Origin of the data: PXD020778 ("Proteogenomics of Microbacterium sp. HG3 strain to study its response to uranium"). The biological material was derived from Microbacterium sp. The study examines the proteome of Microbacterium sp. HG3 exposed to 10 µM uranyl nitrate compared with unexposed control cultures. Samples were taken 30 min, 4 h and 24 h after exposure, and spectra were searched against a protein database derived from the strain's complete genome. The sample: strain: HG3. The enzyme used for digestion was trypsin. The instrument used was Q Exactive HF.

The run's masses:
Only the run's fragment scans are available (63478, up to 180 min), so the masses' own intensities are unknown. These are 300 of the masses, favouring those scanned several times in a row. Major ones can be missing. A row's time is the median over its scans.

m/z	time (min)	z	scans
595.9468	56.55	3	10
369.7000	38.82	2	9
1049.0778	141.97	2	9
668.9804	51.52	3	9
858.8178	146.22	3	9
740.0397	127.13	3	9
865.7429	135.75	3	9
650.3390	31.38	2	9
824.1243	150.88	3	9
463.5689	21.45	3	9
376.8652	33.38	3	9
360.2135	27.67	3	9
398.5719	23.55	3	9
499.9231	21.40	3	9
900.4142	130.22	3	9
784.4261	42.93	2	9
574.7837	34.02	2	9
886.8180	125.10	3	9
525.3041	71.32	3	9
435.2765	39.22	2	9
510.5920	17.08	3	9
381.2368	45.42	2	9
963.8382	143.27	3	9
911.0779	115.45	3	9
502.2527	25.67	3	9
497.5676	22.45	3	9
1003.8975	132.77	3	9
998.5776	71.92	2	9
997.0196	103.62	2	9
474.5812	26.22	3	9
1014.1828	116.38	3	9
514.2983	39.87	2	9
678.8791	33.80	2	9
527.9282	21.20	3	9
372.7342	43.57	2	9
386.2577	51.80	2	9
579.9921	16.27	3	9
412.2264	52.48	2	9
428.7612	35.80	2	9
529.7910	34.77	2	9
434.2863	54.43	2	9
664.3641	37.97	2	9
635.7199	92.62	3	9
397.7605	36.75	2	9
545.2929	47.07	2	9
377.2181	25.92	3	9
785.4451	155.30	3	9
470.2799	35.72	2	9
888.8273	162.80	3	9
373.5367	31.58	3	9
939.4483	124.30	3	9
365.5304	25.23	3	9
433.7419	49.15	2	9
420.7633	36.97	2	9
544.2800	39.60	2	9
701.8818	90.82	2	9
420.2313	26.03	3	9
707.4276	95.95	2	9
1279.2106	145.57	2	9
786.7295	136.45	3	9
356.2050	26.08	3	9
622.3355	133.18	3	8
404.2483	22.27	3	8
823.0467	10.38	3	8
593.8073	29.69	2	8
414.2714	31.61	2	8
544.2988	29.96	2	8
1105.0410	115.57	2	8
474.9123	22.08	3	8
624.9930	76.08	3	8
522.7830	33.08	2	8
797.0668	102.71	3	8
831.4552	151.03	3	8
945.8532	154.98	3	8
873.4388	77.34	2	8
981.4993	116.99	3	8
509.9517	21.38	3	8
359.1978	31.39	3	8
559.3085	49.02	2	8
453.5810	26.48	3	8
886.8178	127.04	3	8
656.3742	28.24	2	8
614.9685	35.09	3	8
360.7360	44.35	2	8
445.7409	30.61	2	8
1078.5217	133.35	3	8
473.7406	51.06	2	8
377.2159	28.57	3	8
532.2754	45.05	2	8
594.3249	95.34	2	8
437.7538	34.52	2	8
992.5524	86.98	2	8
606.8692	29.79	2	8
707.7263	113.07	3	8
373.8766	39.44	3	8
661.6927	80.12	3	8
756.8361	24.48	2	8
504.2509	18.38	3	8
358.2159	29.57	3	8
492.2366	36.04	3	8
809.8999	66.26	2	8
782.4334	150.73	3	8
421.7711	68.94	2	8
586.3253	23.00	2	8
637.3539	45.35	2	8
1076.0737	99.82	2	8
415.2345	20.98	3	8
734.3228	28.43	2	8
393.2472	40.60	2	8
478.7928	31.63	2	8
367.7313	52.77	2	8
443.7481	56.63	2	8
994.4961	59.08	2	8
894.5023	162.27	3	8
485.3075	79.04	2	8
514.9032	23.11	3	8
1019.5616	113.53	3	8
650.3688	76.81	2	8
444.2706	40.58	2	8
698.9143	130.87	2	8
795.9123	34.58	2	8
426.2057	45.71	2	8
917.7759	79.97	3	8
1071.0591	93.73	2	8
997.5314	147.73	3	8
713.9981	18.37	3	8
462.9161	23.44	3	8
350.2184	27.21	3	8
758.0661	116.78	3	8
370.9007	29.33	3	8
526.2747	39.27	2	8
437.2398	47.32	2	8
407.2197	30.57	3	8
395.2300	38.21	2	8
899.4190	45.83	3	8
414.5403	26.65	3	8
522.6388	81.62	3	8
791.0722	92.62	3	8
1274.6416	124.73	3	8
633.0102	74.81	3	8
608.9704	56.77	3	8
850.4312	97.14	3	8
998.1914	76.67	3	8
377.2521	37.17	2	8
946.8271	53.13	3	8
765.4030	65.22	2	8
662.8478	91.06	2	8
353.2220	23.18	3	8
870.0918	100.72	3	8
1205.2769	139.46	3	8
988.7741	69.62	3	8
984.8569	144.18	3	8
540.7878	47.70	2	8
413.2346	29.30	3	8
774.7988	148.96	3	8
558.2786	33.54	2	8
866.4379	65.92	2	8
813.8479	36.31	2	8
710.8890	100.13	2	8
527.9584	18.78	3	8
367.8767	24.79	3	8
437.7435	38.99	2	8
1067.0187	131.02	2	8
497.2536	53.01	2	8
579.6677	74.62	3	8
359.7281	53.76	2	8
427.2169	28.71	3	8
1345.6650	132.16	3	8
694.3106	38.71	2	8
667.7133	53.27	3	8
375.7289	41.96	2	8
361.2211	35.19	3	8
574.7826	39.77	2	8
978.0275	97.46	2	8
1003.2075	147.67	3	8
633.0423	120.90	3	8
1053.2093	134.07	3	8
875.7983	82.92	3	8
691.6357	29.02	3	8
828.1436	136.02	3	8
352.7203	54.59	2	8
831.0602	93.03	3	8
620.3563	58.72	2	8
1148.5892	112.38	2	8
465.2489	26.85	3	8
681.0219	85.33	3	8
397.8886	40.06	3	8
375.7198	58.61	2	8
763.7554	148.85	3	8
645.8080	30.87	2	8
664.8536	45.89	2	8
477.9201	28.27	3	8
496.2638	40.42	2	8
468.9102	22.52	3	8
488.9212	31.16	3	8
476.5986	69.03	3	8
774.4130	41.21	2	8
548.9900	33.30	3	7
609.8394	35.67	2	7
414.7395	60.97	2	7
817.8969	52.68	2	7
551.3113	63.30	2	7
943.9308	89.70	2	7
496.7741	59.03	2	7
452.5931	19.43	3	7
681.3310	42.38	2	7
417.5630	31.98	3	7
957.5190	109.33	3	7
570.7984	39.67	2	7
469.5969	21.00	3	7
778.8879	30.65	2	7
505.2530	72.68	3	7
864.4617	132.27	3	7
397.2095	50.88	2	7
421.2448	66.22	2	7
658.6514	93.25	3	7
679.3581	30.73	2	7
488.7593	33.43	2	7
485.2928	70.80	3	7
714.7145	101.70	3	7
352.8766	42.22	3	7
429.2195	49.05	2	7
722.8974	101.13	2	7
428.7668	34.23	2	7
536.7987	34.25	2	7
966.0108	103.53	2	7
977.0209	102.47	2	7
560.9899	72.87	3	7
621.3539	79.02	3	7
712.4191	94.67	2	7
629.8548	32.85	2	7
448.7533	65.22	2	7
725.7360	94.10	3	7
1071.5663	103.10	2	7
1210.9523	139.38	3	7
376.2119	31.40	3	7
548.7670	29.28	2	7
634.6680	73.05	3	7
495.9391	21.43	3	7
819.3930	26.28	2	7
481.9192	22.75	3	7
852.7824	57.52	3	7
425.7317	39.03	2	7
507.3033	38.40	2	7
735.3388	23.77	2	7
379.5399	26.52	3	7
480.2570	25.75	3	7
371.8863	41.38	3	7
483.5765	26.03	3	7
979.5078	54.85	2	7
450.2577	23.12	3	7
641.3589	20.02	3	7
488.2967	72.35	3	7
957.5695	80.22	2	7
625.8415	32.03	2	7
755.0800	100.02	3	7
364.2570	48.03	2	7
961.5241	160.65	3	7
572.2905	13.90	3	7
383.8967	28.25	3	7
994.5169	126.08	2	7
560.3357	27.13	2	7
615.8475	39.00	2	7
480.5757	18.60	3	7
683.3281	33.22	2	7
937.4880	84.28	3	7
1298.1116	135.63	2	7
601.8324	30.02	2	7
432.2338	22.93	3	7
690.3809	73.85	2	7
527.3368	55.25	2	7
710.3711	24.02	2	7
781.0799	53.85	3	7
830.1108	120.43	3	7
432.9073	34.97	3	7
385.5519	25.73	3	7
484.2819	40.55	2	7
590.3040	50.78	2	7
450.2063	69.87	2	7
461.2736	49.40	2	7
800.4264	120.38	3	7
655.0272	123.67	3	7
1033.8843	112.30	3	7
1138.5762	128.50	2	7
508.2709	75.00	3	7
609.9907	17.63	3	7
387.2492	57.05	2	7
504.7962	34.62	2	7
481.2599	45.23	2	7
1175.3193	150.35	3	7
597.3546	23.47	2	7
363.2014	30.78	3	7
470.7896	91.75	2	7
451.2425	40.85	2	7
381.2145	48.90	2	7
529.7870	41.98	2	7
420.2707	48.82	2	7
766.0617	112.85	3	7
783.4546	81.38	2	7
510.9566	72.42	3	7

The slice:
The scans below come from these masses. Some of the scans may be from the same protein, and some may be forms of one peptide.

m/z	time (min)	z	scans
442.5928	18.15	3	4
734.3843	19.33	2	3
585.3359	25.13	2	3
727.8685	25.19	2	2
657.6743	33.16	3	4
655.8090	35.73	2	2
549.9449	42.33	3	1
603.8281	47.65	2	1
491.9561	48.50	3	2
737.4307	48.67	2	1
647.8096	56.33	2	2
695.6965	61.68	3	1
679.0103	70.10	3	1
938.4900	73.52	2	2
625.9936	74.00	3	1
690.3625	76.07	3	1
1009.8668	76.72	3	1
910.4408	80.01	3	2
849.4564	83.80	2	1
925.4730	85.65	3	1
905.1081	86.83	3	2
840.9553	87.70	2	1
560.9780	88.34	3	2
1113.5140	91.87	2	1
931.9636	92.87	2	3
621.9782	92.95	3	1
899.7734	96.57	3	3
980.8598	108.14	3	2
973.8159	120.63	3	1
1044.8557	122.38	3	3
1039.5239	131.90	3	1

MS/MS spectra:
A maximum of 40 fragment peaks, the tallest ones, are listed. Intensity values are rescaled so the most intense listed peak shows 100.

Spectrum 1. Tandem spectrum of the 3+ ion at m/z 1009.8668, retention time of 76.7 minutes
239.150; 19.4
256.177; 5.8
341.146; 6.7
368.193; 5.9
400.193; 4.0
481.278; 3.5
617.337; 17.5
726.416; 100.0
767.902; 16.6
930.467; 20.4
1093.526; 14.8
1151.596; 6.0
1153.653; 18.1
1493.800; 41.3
Peaks accounted for: 617.337 y6, 930.467 y9 +PSE, 1093.526 y10 +Y, 767.902 y14++, 1151.596 y21++, 256.177 b2 +VR, 726.416 b6, 1153.653 b10, 1493.800 b13 +PQD, 400.193 y4-NH3, 239.150 b2-NH3, 368.193 b3-NH3, 481.278 b4-NH3, 341.146 int(PQD)
Rank 1: VRELLDQVSLPQDLATRYPSELSGGQR
Assignment confidence: probable, 90%

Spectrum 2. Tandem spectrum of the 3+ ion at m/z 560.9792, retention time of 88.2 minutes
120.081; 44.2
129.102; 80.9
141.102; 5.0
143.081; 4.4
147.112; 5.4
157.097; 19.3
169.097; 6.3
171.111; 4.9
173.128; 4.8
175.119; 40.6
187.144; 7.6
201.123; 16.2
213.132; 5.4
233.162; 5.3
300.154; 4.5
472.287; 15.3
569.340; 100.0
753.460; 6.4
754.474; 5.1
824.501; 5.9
Peaks accounted for: 175.119 y1 +R, 472.287 y4 +PTV, 569.340 y5 +P, 753.460 y7 +AI, 824.501 y8 +A, 157.097 b2 +GV, 129.102 a2, 143.081 int(AA), 173.128 int(TV-CO), 201.123 int(TV), 300.154 int(DLA)
Rank 1: GVETLEDLAAIPPTVR
Assignment confidence: probable, 90%

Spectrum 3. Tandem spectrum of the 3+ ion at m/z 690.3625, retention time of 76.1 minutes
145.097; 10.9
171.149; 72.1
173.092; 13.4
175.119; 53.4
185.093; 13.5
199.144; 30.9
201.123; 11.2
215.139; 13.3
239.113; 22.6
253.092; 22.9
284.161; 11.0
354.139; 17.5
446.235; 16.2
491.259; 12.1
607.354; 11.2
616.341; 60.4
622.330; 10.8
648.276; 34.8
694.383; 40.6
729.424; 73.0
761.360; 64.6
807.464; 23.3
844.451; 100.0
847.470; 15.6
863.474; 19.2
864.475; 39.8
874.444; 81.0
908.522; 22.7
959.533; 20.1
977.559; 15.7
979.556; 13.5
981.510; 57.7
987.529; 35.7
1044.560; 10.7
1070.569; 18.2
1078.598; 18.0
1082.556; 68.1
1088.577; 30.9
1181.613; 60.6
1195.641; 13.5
Peaks accounted for: 175.119 y1 +R, 446.235 y4 +AAE, 616.341 y6 +GL, 729.424 y7 +L, 844.451 y8 +D, 981.510 y9 +H, 491.259 y9++, 1082.556 y10 +T, 1195.641 y11 +I, 648.276 b6, 761.360 b7 +L, 874.444 b8 +L, 987.529 b9 +I, 1088.577 b10 +T, 1070.569 b10-H2O, 959.533 a9, 215.139 int(IT), 239.113 int(TH), 253.092 int(HD), 354.139 int(THD)
Rank 1: DRGTSMLLITHDLGLAAER
Assignment confidence: confident, 99%
Probably co-isolated: VVSDATLSAFTLR [z=2] - 199.144 b2, 607.354 y5, 694.383 y6, 908.522 y8, 979.556 y9, 1181.613 y11

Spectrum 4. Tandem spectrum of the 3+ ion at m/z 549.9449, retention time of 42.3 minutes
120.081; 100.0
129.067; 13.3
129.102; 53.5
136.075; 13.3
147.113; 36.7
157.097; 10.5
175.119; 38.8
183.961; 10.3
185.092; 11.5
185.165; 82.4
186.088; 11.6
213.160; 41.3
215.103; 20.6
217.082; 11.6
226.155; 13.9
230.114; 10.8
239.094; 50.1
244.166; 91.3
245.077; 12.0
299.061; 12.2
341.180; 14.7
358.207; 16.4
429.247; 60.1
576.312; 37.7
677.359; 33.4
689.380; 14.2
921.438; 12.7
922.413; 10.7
Peaks accounted for: 147.113 y1 +K, 244.166 y2 +P, 358.207 y3 +N, 429.247 y4 +A, 576.312 y5 +F, 677.359 y6 +T, 921.438 y8 +DE, 213.160 b2 +IV, 129.102 y1-H2O, 226.155 y2-H2O, 341.180 y3-NH3, 185.165 a2, 186.088 int(QG), 215.103 int(VD), 217.082 int(DE-CO), 245.077 int(DE), 120.081 imm F
Rank 1: IVEQGTVDETFANPK
Assignment confidence: confident, 99%

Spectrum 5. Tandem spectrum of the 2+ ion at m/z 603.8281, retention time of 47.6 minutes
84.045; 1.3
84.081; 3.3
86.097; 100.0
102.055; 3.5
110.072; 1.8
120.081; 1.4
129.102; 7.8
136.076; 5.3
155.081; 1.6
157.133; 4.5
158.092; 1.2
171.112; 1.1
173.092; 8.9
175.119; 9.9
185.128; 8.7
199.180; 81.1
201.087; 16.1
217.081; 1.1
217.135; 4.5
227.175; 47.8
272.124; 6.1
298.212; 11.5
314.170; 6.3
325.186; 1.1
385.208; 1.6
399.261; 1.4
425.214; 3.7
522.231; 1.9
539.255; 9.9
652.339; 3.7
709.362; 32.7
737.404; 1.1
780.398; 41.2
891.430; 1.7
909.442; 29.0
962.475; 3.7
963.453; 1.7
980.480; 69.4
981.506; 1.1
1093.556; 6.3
Peaks accounted for: 175.119 y1 +R, 425.214 y3 +SY, 539.255 y4 +N, 652.339 y5 +L, 709.362 y6 +G, 780.398 y7 +A, 909.442 y8 +E, 980.480 y9 +A, 1093.556 y10 +L, 227.175 b2 +LL, 298.212 b3 +A, 158.092 y1-NH3, 522.231 y4-NH3, 891.430 y8-H2O, 962.475 y9-H2O, 963.453 y9-NH3, 199.180 a2, 157.133 int(LA-CO), 171.112 int(GL), 173.092 int(AE-CO), 185.128 int(LA), 201.087 int(AE), 272.124 int(AEA), 314.170 int(LAE), 385.208 int(LAEA), 84.045 imm E-H2O, 86.097 imm L/I, 102.055 imm E, 136.076 imm Y
Rank 1: LLAEAGLNSYR
Assignment confidence: confident, 99%

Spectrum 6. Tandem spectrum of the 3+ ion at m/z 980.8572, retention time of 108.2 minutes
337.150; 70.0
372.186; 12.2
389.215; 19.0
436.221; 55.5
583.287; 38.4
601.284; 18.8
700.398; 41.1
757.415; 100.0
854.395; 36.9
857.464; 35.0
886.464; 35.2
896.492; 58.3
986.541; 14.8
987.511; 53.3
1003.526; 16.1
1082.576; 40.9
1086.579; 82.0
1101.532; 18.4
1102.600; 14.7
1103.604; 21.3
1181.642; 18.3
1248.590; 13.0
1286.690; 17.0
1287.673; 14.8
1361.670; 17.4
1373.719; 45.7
Peaks accounted for: 389.215 y3 +VDR, 700.398 y6 +PTI, 757.415 y7 +G, 886.464 y8 +E, 987.511 y9 +T, 1086.579 y10 +V, 1286.690 y12 +SI, 1373.719 y13 +S, 896.492 b8, 1082.576 b9 +W, 1181.642 b10 +V, 372.186 y3-NH3
Rank 1: RINEQLAAWVASGAVSSIVTEGPTIVDR picked at isotope +1
Assignment confidence: probable, 90%

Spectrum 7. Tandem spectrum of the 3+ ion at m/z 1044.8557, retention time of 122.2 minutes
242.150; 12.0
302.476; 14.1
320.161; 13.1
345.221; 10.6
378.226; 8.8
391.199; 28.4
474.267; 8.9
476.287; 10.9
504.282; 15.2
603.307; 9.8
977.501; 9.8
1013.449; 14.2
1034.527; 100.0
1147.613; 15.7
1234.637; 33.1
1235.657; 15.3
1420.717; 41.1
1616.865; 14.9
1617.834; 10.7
Peaks accounted for: 345.221 y3 +AVR, 474.267 y4 +E, 603.307 y5 +E, 977.501 y8 +FQV, 1034.527 y9 +G, 1147.613 y10 +I, 1234.637 y11 +S, 1420.717 y12 +W, 1616.865 y14 +PV, 242.150 b3 +AIG, 504.282 b5 +YV, 476.287 a5, 320.161 int(GYV)
Rank 1: AIGYVPQDPM[Oxidation]SNLNPVWSIGFQVEEAVR
Assignment confidence: probable, 90%

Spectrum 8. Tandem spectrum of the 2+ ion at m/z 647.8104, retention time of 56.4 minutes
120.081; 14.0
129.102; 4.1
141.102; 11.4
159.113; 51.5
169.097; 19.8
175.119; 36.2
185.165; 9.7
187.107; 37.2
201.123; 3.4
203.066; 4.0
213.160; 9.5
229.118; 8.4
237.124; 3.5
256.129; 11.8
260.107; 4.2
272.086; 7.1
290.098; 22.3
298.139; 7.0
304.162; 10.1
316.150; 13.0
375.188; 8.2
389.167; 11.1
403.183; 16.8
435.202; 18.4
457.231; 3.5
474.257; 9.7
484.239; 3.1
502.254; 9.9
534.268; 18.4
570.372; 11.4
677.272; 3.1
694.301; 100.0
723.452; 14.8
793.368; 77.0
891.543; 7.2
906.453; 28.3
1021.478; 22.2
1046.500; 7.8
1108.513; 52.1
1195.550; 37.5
Peaks accounted for: 175.119 y1 +R, 304.162 y2 +E, 435.202 y3 +M, 534.268 y4 +V, 694.301 y5 +C[Carbamidomethyl], 793.368 y6 +V, 906.453 y7 +L, 1021.478 y8 +D, 1108.513 y9 +S, 1195.550 y10 +S, 187.107 b2 +VS, 389.167 b4 +SD, 502.254 b5 +L, 677.272 y5-NH3, 169.097 b2-H2O, 256.129 b3-H2O, 484.239 b5-H2O, 159.113 a2, 474.257 a5, 185.165 int(LV-CO), 201.123 int(DL-CO), 203.066 int(SD), 213.160 int(LV), 229.118 int(DL), 260.107 int(VC[Carbamidomethyl]), 272.086 int(SSD-H2O), 290.098 int(SSD), 298.139 int(SDL-H2O), 316.150 int(SDL), 403.183 int(SSDL)
Rank 1: VSSDLVC[Carbamidomethyl]VMER
Assignment confidence: confident, 99%

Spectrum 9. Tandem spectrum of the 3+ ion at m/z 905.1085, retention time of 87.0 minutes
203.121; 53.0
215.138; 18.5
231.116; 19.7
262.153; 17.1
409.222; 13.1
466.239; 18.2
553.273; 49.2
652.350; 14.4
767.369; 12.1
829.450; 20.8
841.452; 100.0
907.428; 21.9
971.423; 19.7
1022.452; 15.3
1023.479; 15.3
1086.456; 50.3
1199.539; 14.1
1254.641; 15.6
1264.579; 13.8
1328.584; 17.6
Peaks accounted for: 262.153 y2 +SR, 409.222 y3 +F, 466.239 y4 +G, 553.273 y5 +S, 652.350 y6 +V, 767.369 y7 +D, 971.423 y9 +GM[Oxidation], 1086.456 y10 +D, 1199.539 y11 +I, 1328.584 y12 +E, 231.116 b2 +MV, 829.450 b7, 907.428 y9-CH4SO, 1022.452 y10-CH4SO, 1264.579 y12-CH4SO, 1254.641 b12-H2O, 203.121 a2, 215.138 int(TI)
Rank 1: MVLKLEDPTSGTIEIDGM[Oxidation]DVSGFSR
Assignment confidence: confident, 99%

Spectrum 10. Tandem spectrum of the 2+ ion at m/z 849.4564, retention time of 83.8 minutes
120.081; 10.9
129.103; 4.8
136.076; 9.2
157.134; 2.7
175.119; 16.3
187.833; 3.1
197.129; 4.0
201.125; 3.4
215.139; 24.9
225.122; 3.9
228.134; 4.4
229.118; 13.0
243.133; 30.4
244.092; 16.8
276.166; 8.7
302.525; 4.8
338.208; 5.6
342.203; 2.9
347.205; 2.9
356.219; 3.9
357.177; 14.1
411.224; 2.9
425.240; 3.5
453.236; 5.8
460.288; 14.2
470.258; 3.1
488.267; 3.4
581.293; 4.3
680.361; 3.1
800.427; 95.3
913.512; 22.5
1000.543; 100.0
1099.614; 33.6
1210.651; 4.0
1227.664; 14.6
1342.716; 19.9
Peaks accounted for: 175.119 y1 +R, 276.166 y2 +T, 347.205 y3 +A, 460.288 y4 +L, 800.427 y7 +PQD, 913.512 y8 +L, 1000.543 y9 +S, 1099.614 y10 +V, 1227.664 y11 +Q, 243.133 b2 +EL, 356.219 b3 +L, 1210.651 y11-NH3, 225.122 b2-H2O, 338.208 b3-H2O, 453.236 b4-H2O, 581.293 b5-H2O, 680.361 b6-H2O, 215.139 a2, 201.125 int(SL), 228.134 int(QV), 229.118 int(LD), 244.092 int(DQ), 342.203 int(LLD), 357.177 int(LDQ), 470.258 int(LLDQ)
Rank 1: ELLDQVSLPQDLATR
Assignment confidence: confident, 99%

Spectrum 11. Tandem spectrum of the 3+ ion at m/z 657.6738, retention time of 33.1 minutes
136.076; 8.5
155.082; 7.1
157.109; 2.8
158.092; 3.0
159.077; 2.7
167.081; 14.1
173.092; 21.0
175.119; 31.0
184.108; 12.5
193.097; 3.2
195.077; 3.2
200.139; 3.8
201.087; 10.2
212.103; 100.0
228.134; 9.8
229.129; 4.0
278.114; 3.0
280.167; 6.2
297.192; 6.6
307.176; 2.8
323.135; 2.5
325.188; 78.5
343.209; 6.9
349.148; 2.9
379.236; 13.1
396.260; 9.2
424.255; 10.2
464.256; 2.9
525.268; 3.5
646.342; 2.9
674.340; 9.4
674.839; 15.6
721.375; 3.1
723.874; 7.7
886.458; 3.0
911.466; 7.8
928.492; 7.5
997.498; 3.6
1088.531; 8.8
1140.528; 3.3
Peaks accounted for: 175.119 y1 +R, 343.209 y3 +PA, 928.492 y9, 674.340 y14++, 723.874 y15++ +V, 201.087 b2 +AE, 525.268 b5 +PNL, 157.109 y1-H2O, 158.092 y1-NH3, 229.129 y2-NH3, 911.466 y9-NH3, 173.092 a2, 278.114 int(GYG), 325.188 int(PNL), 349.148 int(GYGA), 424.255 int(PNLV), 136.076 imm Y, 674.839 y14++ isotope
Rank 1: AEPNLVGYGAAPTSSGRPAR
Assignment confidence: probable, 90%

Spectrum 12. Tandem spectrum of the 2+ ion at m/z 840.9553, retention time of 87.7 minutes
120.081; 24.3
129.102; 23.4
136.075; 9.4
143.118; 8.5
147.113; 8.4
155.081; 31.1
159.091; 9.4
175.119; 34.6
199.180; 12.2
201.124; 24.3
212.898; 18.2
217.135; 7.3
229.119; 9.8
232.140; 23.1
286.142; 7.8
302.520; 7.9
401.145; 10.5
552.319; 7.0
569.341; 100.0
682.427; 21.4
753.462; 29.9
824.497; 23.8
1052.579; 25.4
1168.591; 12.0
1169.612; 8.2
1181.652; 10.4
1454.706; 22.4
Same neutral mass as scan 2, in a different charge state. The peaks in common include that scan's y1, y5, y7 and y8.
Peaks accounted for: 175.119 y1 +R, 569.341 y5, 682.427 y6 +I, 753.462 y7 +A, 824.497 y8 +A, 1181.652 y11 +EDL, 286.142 b3 +GVE, 552.319 y5-NH3, 129.102 a2, 201.124 int(TV), 229.119 int(VE)
Rank 1: GVETLEDLAAIPPTVR
Assignment confidence: probable, 90%

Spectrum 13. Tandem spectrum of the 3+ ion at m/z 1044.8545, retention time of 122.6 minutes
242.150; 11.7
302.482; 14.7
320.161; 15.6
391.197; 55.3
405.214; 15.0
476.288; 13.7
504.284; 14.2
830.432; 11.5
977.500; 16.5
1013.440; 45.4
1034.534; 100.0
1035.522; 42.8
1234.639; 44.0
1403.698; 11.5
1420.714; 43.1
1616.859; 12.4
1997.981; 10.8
The same precursor as scan 7 and at about the same time. Recurring here: that scan's b3, b5, y8, y9, y11, y12 and y14.
Peaks accounted for: 830.432 y7, 977.500 y8 +F, 1034.534 y9 +G, 1234.639 y11 +SI, 1420.714 y12 +W, 1616.859 y14 +PV, 242.150 b3 +AIG, 405.214 b4 +Y, 504.284 b5 +V, 1403.698 y12-NH3, 476.288 a5, 320.161 int(GYV)
Rank 1: AIGYVPQDPM[Oxidation]SNLNPVWSIGFQVEEAVR
Assignment confidence: probable, 90%

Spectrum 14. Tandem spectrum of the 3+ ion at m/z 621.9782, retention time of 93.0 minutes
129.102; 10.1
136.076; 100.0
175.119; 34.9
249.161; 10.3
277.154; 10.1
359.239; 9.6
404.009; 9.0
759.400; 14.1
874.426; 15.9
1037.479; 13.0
Peaks accounted for: 175.119 y1 +R, 359.239 y3 +AL, 759.400 y7, 874.426 y8 +D, 129.102 a2, 249.161 int(LY-CO), 277.154 int(LY), 136.076 imm Y
Rank 1: VGADDAAILYDGDLDALR picked at isotope +1
Assignment confidence: probable, 90%

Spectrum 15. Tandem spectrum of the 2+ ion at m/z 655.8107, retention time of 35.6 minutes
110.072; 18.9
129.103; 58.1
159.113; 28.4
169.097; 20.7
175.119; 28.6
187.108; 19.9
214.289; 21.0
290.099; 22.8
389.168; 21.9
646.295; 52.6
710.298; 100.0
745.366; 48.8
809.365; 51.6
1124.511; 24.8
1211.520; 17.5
Against scan 8, the neutral mass is about 16.00 Da heavier. Recurring here: scan 8's b2, b4 and y1. Shifted by that mass: that scan's y5 to 710.298, y6 to 809.365, y9 to 1124.511.
Peaks accounted for: 175.119 y1 +R, 710.298 y5, 809.365 y6 +V, 1124.511 y9 +SDL, 187.108 b2 +VS, 389.168 b4 +SD, 646.295 y5-CH4SO, 745.366 y6-CH4SO, 169.097 b2-H2O, 159.113 a2, 290.099 int(SSD)
Rank 1: VSSDLVC[Carbamidomethyl]VM[Oxidation]ER
Assignment confidence: confident, 99%

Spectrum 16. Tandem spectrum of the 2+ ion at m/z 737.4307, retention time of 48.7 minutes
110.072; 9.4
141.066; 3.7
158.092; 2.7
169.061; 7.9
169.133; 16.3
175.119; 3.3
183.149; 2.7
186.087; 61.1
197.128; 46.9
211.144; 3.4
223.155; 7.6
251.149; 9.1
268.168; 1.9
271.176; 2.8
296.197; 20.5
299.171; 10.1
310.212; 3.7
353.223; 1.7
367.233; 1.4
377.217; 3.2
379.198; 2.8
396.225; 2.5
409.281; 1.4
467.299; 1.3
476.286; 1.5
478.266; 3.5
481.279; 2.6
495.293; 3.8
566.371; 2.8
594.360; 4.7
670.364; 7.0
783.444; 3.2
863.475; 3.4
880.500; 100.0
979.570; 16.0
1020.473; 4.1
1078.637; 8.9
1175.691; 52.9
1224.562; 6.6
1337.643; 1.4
Peaks accounted for: 175.119 y1 +R, 377.217 y3 +TT, 476.286 y4 +V, 670.364 y6 +GH, 783.444 y7 +I, 880.500 y8 +P, 979.570 y9 +V, 1078.637 y10 +V, 1175.691 y11 +P, 186.087 b2 +AN, 299.171 b3 +L, 396.225 b4 +P, 495.293 b5 +V, 594.360 b6 +V, 863.475 y8-NH3, 481.279 y9-H2O++, 169.061 b2-NH3, 379.198 b4-NH3, 478.266 b5-NH3, 158.092 a2, 271.176 a3, 467.299 a5, 169.133 int(PV-CO), 183.149 int(LP-CO), 197.128 int(PV), 211.144 int(LP), 268.168 int(PIG), 296.197 int(PVV), 310.212 int(LPV), 367.233 int(VPIG), 409.281 int(LPVV), 110.072 imm H
Rank 1: ANLPVVPIGHVTTR
Assignment confidence: confident, 99%

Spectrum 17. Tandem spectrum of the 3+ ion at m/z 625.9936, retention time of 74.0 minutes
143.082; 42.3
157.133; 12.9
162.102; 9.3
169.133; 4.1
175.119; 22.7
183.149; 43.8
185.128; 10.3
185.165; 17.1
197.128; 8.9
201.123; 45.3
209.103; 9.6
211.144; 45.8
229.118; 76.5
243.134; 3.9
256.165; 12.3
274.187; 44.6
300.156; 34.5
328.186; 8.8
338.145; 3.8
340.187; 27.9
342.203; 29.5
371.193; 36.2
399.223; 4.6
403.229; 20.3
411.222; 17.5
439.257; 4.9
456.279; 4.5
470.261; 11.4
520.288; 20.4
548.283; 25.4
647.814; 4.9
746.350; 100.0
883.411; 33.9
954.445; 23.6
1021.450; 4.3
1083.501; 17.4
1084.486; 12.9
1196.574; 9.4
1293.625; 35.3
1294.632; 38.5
Peaks accounted for: 175.119 y1 +R, 274.187 y2 +V, 403.229 y3 +E, 746.350 y6 +PMD, 883.411 y7 +H, 954.445 y8 +A, 1196.574 y10 +LE, 1293.625 y11 +P, 143.082 b2 +AA, 256.165 b3 +I, 371.193 b4 +D, 157.133 int(AI-CO), 169.133 int(VP-CO), 183.149 int(PL-CO), 185.128 int(AI), 197.128 int(VP), 201.123 int(ID-CO), 209.103 int(AH), 211.144 int(PL), 229.118 int(ID), 243.134 int(LE), 300.156 int(AID), 328.186 int(DLV), 338.145 int(EAH), 340.187 int(PLE), 342.203 int(IDL), 411.222 int(PLEA), 439.257 int(VPLE), 548.283 int(PLEAH), 1294.632 y11 isotope
Rank 1: AAIDLVPLEAHPMDEVR
Assignment confidence: confident, 99%

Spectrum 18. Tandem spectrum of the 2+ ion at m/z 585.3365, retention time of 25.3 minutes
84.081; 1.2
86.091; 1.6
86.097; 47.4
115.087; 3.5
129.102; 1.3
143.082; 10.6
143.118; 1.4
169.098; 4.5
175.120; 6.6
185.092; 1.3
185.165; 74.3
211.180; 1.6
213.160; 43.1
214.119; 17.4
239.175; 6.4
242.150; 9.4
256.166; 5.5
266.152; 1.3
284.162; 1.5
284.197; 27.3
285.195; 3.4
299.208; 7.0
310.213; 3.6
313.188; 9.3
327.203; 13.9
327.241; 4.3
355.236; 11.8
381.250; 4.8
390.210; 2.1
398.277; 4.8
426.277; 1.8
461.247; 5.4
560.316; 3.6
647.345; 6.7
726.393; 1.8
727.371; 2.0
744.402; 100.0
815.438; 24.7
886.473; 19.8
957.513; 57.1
Peaks accounted for: 175.120 y1 +R, 390.210 y3 +SQ, 461.247 y4 +A, 560.316 y5 +V, 647.345 y6 +S, 744.402 y7 +P, 815.438 y8 +A, 886.473 y9 +A, 957.513 y10 +A, 213.160 b2 +LV, 284.197 b3 +A, 355.236 b4 +A, 726.393 y7-H2O, 727.371 y7-NH3, 185.165 a2, 327.241 a4, 115.087 int(AA-CO), 143.082 int(AA), 169.098 int(AP), 185.092 int(PS), 214.119 int(AAA), 242.150 int(VAA), 266.152 int(PSV-H2O), 284.162 int(PSV), 313.188 int(VAAA), 86.097 imm L/I
Rank 1: LVAAAPSVASQR
Assignment confidence: confident, 99%

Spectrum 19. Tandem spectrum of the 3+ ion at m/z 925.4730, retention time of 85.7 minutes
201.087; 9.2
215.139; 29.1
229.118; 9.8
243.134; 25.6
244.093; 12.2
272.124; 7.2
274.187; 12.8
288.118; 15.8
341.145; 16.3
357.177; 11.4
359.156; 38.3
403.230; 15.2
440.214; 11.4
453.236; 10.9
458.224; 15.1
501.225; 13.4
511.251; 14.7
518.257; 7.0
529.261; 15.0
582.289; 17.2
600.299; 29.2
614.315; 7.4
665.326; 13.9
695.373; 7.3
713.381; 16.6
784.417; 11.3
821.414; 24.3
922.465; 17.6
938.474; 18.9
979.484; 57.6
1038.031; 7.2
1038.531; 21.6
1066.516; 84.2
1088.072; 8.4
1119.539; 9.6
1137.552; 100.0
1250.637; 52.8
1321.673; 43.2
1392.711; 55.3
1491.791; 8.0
Peaks accounted for: 938.474 y17++, 1038.531 y19++ +SL, 1088.072 y20++ +V, 243.134 b2 +EL, 922.465 b16++, 600.299 y6-NH3, 453.236 b4-H2O, 582.289 b5-NH3, 215.139 a2
Rank 1: ELLDQVSLPQ[Deamidated]DLATRYPSELSGGQR picked at isotope +1
Assignment confidence: unlikely, 30%
Runners-up: ELLDQVSLPQDLATRYPSELSGGQ[Deamidated]R picked at isotope +1 - unlikely, 25%

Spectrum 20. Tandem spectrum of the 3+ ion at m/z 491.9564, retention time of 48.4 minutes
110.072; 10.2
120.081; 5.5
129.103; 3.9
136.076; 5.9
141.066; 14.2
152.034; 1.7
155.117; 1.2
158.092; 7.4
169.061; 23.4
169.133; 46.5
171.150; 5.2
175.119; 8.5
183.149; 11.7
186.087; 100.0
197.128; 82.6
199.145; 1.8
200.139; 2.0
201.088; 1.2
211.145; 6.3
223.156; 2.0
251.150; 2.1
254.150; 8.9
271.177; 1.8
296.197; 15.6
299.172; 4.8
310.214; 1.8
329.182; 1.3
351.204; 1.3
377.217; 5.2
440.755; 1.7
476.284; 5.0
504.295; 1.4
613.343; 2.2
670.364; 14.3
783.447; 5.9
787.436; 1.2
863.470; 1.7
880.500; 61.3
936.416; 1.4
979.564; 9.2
Same neutral mass as scan 16, in a different charge state and at about the same time. Shared peaks include that scan's b3, y1, y3, y4, y6, y7, y8 and y9.
Peaks accounted for: 175.119 y1 +R, 377.217 y3 +TT, 476.284 y4 +V, 613.343 y5 +H, 670.364 y6 +G, 783.447 y7 +I, 880.500 y8 +P, 440.755 y8++, 979.564 y9 +V, 186.087 b2 +AN, 299.172 b3 +L, 863.470 y8-NH3, 169.061 b2-NH3, 158.092 a2, 271.177 a3, 169.133 int(PV-CO), 171.150 int(VV-CO), 183.149 int(LP-CO), 197.128 int(PV), 199.145 int(VV), 211.145 int(LP), 296.197 int(PVV), 310.214 int(LPV), 504.295 int(PIGHV), 110.072 imm H
Rank 1: ANLPVVPIGHVTTR
Assignment confidence: confident, 99%

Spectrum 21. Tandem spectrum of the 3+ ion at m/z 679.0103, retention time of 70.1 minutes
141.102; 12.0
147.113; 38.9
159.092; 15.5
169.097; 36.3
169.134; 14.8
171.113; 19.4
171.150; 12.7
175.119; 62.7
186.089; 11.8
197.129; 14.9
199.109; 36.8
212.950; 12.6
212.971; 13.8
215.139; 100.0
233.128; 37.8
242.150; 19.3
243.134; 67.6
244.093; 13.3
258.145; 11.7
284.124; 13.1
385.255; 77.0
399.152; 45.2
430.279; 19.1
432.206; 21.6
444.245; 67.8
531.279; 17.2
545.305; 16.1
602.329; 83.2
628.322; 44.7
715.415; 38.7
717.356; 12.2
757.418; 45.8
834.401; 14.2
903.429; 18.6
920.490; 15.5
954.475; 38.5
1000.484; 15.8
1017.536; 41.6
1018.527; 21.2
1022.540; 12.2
Peaks accounted for: 175.119 y1 +R, 385.255 y3 +PL, 757.418 y7, 920.490 y8 +Y, 1017.536 y9 +P, 432.206 b3 +RM[Oxidation]Q, 628.322 b5 +PV, 954.475 b8-CH4SO, 258.145 int(GSL)
Rank 1: RM[Oxidation]QPVFQDPYGSLDPLR
Assignment confidence: probable, 90%

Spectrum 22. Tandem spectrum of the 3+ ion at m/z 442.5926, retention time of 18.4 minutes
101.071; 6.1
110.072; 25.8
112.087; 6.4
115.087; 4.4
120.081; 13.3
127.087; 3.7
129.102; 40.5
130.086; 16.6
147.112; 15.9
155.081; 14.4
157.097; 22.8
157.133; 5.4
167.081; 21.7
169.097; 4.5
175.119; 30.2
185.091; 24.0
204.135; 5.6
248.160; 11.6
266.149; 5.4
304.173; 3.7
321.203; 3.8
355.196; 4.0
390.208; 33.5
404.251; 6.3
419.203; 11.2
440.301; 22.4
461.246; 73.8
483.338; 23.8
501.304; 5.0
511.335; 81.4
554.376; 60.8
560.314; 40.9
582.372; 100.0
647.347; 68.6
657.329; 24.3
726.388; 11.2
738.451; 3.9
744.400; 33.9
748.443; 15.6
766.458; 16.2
Relative to scan 18, the neutral mass is about 156.10 Da heavier. Shared peaks include that scan's y1, y3, y4, y5, y6 and y7. Shifted by that mass: scan 18's b3 to 440.301 (b4 here), b4 to 511.335 (b5 here).
Peaks accounted for: 175.119 y1 +R, 390.208 y3 +SQ, 461.246 y4 +A, 560.314 y5 +V, 647.347 y6 +S, 744.400 y7 +P, 440.301 b4, 511.335 b5 +A, 582.372 b6 +A, 766.458 b8 +PS, 726.388 y7-H2O, 127.087 b2-NH3++, 748.443 b8-H2O, 483.338 a5, 554.376 a6, 157.097 int(PS-CO), 167.081 int(PS-H2O), 169.097 int(AP), 185.091 int(PS), 355.196 int(APSV), 101.071 imm Q, 112.087 imm R-NH3
Rank 1: RLVAAAPSVASQR
Assignment confidence: confident, 99%

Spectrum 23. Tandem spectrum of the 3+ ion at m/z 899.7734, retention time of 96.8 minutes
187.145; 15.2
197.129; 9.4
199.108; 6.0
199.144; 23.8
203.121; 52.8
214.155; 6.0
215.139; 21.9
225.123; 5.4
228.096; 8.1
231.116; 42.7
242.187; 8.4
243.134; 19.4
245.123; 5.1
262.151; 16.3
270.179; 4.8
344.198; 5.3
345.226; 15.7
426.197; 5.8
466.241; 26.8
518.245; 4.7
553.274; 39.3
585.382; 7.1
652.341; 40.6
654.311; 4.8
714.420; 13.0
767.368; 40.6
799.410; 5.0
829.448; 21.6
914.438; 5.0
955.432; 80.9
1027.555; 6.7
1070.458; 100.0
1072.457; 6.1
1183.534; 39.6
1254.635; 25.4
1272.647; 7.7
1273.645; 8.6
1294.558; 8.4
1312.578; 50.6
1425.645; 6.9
Compared with scan 9, the neutral mass is about 16.01 Da lighter. The peaks in common include that scan's b2, b7, y2, y4, y5, y6 and y7. Shifted by that mass: that scan's y9 to 955.432, y10 to 1070.458, y11 to 1183.534, y12 to 1312.578.
Peaks accounted for: 262.151 y2 +SR, 466.241 y4 +GF, 553.274 y5 +S, 652.341 y6 +V, 767.368 y7 +D, 955.432 y9 +GM, 1070.458 y10 +D, 1183.534 y11 +I, 1312.578 y12 +E, 1425.645 y13 +I, 231.116 b2 +MV, 344.198 b3 +L, 585.382 b5 +KL, 714.420 b6 +E, 829.448 b7 +D, 1027.555 b9 +PT, 1272.647 b12 +SGT, 245.123 y2-NH3, 1294.558 y12-H2O, 1254.635 b12-H2O, 203.121 a2, 187.145 int(TI-CO), 197.129 int(TI-H2O), 199.108 int(PT), 215.139 int(TI), 225.123 int(LE-H2O), 242.187 int(LK), 243.134 int(LE), 1273.645 b12 isotope
Rank 1: MVLKLEDPTSGTIEIDGMDVSGFSR
Assignment confidence: confident, 99%

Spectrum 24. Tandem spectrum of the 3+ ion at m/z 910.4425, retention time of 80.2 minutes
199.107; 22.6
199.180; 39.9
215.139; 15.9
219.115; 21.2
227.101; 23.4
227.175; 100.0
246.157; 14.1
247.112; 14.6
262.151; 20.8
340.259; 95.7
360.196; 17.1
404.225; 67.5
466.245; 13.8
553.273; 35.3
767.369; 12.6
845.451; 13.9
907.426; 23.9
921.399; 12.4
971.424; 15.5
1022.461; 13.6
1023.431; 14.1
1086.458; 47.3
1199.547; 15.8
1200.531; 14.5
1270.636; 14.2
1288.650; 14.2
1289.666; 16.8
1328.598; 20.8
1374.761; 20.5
Relative to scan 9, the neutral mass is about 16.00 Da heavier. Shared peaks include scan 9's y2, y4, y5, y7, y9, y10, y11 and y12. Shifted by that mass: that scan's b2 to 247.112, b7 to 845.451.
Peaks accounted for: 262.151 y2 +SR, 466.245 y4 +GF, 553.273 y5 +S, 767.369 y7 +DV, 971.424 y9 +GM[Oxidation], 1086.458 y10 +D, 1199.547 y11 +I, 1328.598 y12 +E, 247.112 b2 +M[Oxidation]V, 360.196 b3 +L, 845.451 b7, 1288.650 b12, 907.426 y9-CH4SO, 1022.461 y10-CH4SO, 1270.636 b12-H2O, 219.115 a2
Rank 1: M[Oxidation]VLKLEDPTSGTIEIDGM[Oxidation]DVSGFSR
Assignment confidence: confident, 99%

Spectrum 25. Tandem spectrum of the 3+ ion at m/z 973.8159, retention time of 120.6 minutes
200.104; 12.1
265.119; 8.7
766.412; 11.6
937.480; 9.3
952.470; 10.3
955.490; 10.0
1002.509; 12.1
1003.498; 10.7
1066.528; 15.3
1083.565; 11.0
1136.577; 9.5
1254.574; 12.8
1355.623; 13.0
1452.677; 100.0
Peaks accounted for: 766.412 y6, 952.470 y8 +AD, 1254.574 y11 +GMN, 1355.623 y12 +T, 1452.677 y13 +P, 200.104 b3 +AAG, 1083.565 b12
Rank 1: AAGIETIDALAGAIEAPTGMNADTFETLR
Assignment confidence: probable, 90%

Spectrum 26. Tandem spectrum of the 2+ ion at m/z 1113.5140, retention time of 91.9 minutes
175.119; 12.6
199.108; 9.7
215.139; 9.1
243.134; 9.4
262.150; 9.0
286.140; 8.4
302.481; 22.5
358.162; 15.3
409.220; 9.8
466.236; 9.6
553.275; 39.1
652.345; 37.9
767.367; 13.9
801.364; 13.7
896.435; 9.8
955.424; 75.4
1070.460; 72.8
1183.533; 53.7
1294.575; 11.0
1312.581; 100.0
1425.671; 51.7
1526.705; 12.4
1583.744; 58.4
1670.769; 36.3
Relative to scan 23, the neutral mass is about 471.28 Da lighter. The peaks in common include that scan's y5, y6, y7, y9, y10, y11, y12 and y13. Shifted by that mass: scan 23's b6 to 243.134 (b2 here), b7 to 358.162 (b3 here), b12 to 801.364 (b8 here).
Peaks accounted for: 175.119 y1 +R, 262.150 y2 +S, 409.220 y3 +F, 466.236 y4 +G, 553.275 y5 +S, 652.345 y6 +V, 767.367 y7 +D, 955.424 y9 +GM, 1070.460 y10 +D, 1183.533 y11 +I, 1312.581 y12 +E, 1425.671 y13 +I, 1526.705 y14 +T, 1583.744 y15 +G, 1670.769 y16 +S, 243.134 b2 +LE, 358.162 b3 +D, 801.364 b8, 1294.575 y12-H2O, 896.435 b9-H2O, 215.139 a2, 199.108 int(PT), 286.140 int(PTS)
Rank 1: LEDPTSGTIEIDGMDVSGFSR
Assignment confidence: confident, 99%

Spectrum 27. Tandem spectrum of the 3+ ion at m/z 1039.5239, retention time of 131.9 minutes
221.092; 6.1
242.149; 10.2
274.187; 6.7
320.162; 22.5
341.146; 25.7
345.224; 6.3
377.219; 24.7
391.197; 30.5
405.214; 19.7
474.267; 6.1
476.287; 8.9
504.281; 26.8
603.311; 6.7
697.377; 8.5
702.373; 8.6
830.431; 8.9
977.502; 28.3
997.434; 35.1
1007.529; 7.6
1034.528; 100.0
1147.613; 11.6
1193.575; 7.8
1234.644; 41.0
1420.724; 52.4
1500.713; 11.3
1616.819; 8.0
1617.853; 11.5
Relative to scan 13, the neutral mass is about 15.99 Da lighter. Shared peaks include scan 13's b3, b4, b5, y7, y8, y9, y11 and y12.
Peaks accounted for: 274.187 y2 +VR, 345.224 y3 +A, 474.267 y4 +E, 603.311 y5 +E, 702.373 y6 +V, 830.431 y7 +Q, 977.502 y8 +F, 1034.528 y9 +G, 1147.613 y10 +I, 1234.644 y11 +S, 1420.724 y12 +W, 1616.819 y14 +PV, 242.149 b3 +AIG, 405.214 b4 +Y, 504.281 b5 +V, 1500.713 b14, 377.219 a4, 476.287 a5, 221.092 int(GY), 320.162 int(GYV), 341.146 int(PQD)
Rank 1: AIGYVPQDPMSNLNPVWSIGFQVEEAVR
Assignment confidence: confident, 99%

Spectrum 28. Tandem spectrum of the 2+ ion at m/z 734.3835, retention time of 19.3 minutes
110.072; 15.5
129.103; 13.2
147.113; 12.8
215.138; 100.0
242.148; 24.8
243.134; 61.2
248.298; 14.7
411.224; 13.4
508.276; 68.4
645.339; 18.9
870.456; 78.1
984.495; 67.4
Peaks accounted for: 147.113 y1 +K, 411.224 y3 +YT, 508.276 y4 +P, 645.339 y5 +H, 870.456 y7 +PQ, 984.495 y8 +N, 243.134 b2 +EI, 129.103 y1-H2O, 215.138 a2, 242.148 int(LQ), 110.072 imm H
Rank 1: EILQNPQHPYTK
Assignment confidence: likely, 75%
Runners-up: QILENPQHPYTK - unlikely, 20%

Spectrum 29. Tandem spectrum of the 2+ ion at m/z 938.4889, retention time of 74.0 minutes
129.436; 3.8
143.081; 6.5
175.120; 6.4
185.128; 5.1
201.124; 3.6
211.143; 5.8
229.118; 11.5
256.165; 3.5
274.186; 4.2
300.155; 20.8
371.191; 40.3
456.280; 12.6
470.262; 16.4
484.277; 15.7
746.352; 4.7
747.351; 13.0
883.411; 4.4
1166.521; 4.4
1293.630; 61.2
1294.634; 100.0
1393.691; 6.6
Same neutral mass as scan 17, in a different charge state and at about the same time. Recurring here: that scan's b2, b3, b4, y1, y2, y6, y7 and y11.
Peaks accounted for: 175.120 y1 +R, 274.186 y2 +V, 746.352 y6, 883.411 y7 +H, 1293.630 y11, 143.081 b2 +AA, 256.165 b3 +I, 371.191 b4 +D, 484.277 b5 +L, 456.280 a5, 185.128 int(AI), 201.124 int(ID-CO), 211.143 int(PL), 229.118 int(ID), 300.155 int(AID)
Rank 1: AAIDLVPLEAHPMDEVR
Assignment confidence: confident, 99%

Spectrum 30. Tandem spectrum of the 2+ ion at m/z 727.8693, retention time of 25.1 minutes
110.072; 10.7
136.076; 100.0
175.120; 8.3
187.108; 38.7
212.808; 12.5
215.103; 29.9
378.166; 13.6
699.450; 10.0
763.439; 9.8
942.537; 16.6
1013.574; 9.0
Peaks accounted for: 175.120 y1 +R, 763.439 y6, 215.103 b2 +DV, 378.166 b3 +Y, 699.450 y6-CH4SO, 942.537 y8-CH4SO, 1013.574 y9-CH4SO, 187.108 a2, 136.076 imm Y
Rank 1: DVYAQDKTVIM[Oxidation]R
Assignment confidence: probable, 90%

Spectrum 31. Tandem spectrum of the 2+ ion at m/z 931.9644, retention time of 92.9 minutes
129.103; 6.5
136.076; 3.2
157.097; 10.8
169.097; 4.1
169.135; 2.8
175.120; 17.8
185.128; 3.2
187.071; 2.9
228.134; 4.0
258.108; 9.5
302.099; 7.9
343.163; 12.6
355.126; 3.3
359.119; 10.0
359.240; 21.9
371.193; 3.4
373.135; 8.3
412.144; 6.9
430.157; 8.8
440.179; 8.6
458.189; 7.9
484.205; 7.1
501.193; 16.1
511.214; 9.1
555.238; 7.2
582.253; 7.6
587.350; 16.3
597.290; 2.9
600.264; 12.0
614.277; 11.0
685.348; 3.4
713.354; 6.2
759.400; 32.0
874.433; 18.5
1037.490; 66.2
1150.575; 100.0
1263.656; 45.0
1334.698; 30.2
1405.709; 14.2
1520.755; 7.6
Peaks accounted for: 175.120 y1 +R, 359.240 y3 +AL, 587.350 y5 +LD, 759.400 y7 +GD, 874.433 y8 +D, 1037.490 y9 +Y, 1150.575 y10 +L, 1263.656 y11 +I, 1334.698 y12 +A, 1520.755 y14 +DA, 157.097 b2 +VG, 228.134 b3 +A, 343.163 b4 +D, 458.189 b5 +D, 600.264 b7 +AA, 713.354 b8 +I, 685.348 y6-NH3, 440.179 b5-H2O, 511.214 b6-H2O, 582.253 b7-H2O, 129.103 a2, 185.128 int(AI), 187.071 int(AD), 258.108 int(DAA), 302.099 int(ADD), 359.119 int(GADD), 371.193 int(DAAI), 373.135 int(ADDA), 136.076 imm Y
Rank 1: VGADDAAILYDGDLDALR
Assignment confidence: confident, 99%

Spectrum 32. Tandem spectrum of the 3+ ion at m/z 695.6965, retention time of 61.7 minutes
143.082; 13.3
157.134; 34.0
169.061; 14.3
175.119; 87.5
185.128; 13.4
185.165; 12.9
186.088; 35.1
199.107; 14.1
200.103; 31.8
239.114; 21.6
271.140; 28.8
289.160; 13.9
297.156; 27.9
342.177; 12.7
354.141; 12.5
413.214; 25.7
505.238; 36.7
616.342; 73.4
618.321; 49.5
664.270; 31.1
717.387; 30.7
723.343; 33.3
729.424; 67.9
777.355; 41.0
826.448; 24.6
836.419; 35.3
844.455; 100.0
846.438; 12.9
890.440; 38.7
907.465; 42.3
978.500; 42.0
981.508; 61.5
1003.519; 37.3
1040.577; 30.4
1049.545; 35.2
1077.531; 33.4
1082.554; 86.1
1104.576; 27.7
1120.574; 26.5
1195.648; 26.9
Relative to scan 3, the neutral mass is about 16.00 Da heavier. The peaks in common include that scan's y1, y6, y7, y8, y9, y10 and y11. Shifted by that mass: scan 3's b6 to 664.270, b7 to 777.355, b8 to 890.440, b9 to 1003.519, b10 to 1104.576.
Peaks accounted for: 175.119 y1 +R, 616.342 y6, 729.424 y7 +L, 844.455 y8 +D, 981.508 y9 +H, 1082.554 y10 +T, 1195.648 y11 +I, 907.465 y17++, 664.270 b6, 777.355 b7 +L, 890.440 b8 +L, 1003.519 b9 +I, 1104.576 b10 +T, 826.448 y8-H2O, 1040.577 b10-CH4SO, 143.082 int(AA), 239.114 int(TH), 354.141 int(THD)
Rank 1: DRGTSM[Oxidation]LLITHDLGLAAER
Assignment confidence: confident, 99%
Probably co-isolated: ALIEQAHNEAYEVISENR [z=3] - 185.128 b2, 289.160 y2, 505.238 y4, 618.321 y5, 717.387 y6, 1077.531 b10

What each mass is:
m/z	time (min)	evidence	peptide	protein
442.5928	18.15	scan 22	RLVAAAPSVASQR	ABC transporter ATP-binding protein (A0A4Y4B7W5)
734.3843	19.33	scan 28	EILQNPQHPYTK (uncertain)	ABC transporter ATP-binding protein (A0A4Y4B7W5), if the peptide is right
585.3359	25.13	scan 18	LVAAAPSVASQR	ABC transporter ATP-binding protein (A0A4Y4B7W5)
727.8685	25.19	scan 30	DVYAQDKTVIM[Oxidation]R	-
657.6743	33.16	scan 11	AEPNLVGYGAAPTSSGRPAR	-
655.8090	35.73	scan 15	VSSDLVC[Carbamidomethyl]VM[Oxidation]ER	ABC transporter ATP-binding protein (A0A4Y4B7W5)
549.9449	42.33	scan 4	IVEQGTVDETFANPK	ABC transporter ATP-binding protein (A0A4Y4B7W5)
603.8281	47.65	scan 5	LLAEAGLNSYR	-
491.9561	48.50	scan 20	ANLPVVPIGHVTTR	Homoserine dehydrogenase (A0AAD3ZZJ3)
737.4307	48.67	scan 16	ANLPVVPIGHVTTR	Homoserine dehydrogenase (A0AAD3ZZJ3)
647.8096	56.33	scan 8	VSSDLVC[Carbamidomethyl]VMER	ABC transporter ATP-binding protein (A0A4Y4B7W5)
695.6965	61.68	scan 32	DRGTSM[Oxidation]LLITHDLGLAAER	ABC transporter ATP-binding protein (A0A4Y4B7W5)
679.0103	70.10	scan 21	RM[Oxidation]QPVFQDPYGSLDPLR	ABC transporter ATP-binding protein (A0A4Y4B7W5)
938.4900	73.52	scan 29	AAIDLVPLEAHPMDEVR	-
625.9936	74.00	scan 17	AAIDLVPLEAHPMDEVR	-
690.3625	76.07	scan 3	DRGTSMLLITHDLGLAAER	ABC transporter ATP-binding protein (A0A4Y4B7W5)
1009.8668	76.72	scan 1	VRELLDQVSLPQDLATRYPSELSGGQR	ABC transporter ATP-binding protein (A0A4Y4B7W5)
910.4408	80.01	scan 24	M[Oxidation]VLKLEDPTSGTIEIDGM[Oxidation]DVSGFSR	ABC transporter ATP-binding protein (A0A4Y4B7W5)
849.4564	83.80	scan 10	ELLDQVSLPQDLATR	ABC transporter ATP-binding protein (A0A4Y4B7W5)
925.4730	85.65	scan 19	ELLDQVSLPQ[Deamidated]DLATRYPSELSGGQR picked at isotope +1 (only a guess)	ABC transporter ATP-binding protein (A0A4Y4B7W5), if the peptide is right
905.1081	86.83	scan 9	MVLKLEDPTSGTIEIDGM[Oxidation]DVSGFSR	ABC transporter ATP-binding protein (A0A4Y4B7W5)
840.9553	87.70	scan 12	GVETLEDLAAIPPTVR	ABC transporter ATP-binding protein (A0A4Y4B7W5)
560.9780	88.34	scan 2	GVETLEDLAAIPPTVR	ABC transporter ATP-binding protein (A0A4Y4B7W5)
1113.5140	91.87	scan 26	LEDPTSGTIEIDGMDVSGFSR	ABC transporter ATP-binding protein (A0A4Y4B7W5)
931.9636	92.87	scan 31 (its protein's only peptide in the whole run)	VGADDAAILYDGDLDALR	PfkB family carbohydrate kinase (A0ACD4B8H0) (rests on one peptide)
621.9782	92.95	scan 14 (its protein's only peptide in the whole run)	VGADDAAILYDGDLDALR picked at isotope +1	PfkB family carbohydrate kinase (A0ACD4B8H0) (rests on one peptide)
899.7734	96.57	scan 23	MVLKLEDPTSGTIEIDGMDVSGFSR	ABC transporter ATP-binding protein (A0A4Y4B7W5)
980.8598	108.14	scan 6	RINEQLAAWVASGAVSSIVTEGPTIVDR picked at isotope +1	-
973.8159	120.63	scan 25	AAGIETIDALAGAIEAPTGMNADTFETLR	-
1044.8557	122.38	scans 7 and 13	AIGYVPQDPM[Oxidation]SNLNPVWSIGFQVEEAVR	ABC transporter ATP-binding protein (A0A4Y4B7W5)
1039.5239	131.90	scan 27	AIGYVPQDPMSNLNPVWSIGFQVEEAVR	ABC transporter ATP-binding protein (A0A4Y4B7W5)

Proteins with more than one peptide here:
- Scans 1, 2, 3, 4, 7, 8, 9, 10, 12, 13, 15, 18, 21, 22, 23, 24, 26, 27 and 32: 12 peptides of ABC transporter ATP-binding protein (MLI01_17740, A0A4Y4B7W5, Microbacterium maritypicum). These scans cover residues 95-122, 208-226, 258-270, 279-294, 346-370, 379-395, 420-446, 506-516 and 519-533 of its 554 residues. Scans 19 and 28 may belong here too.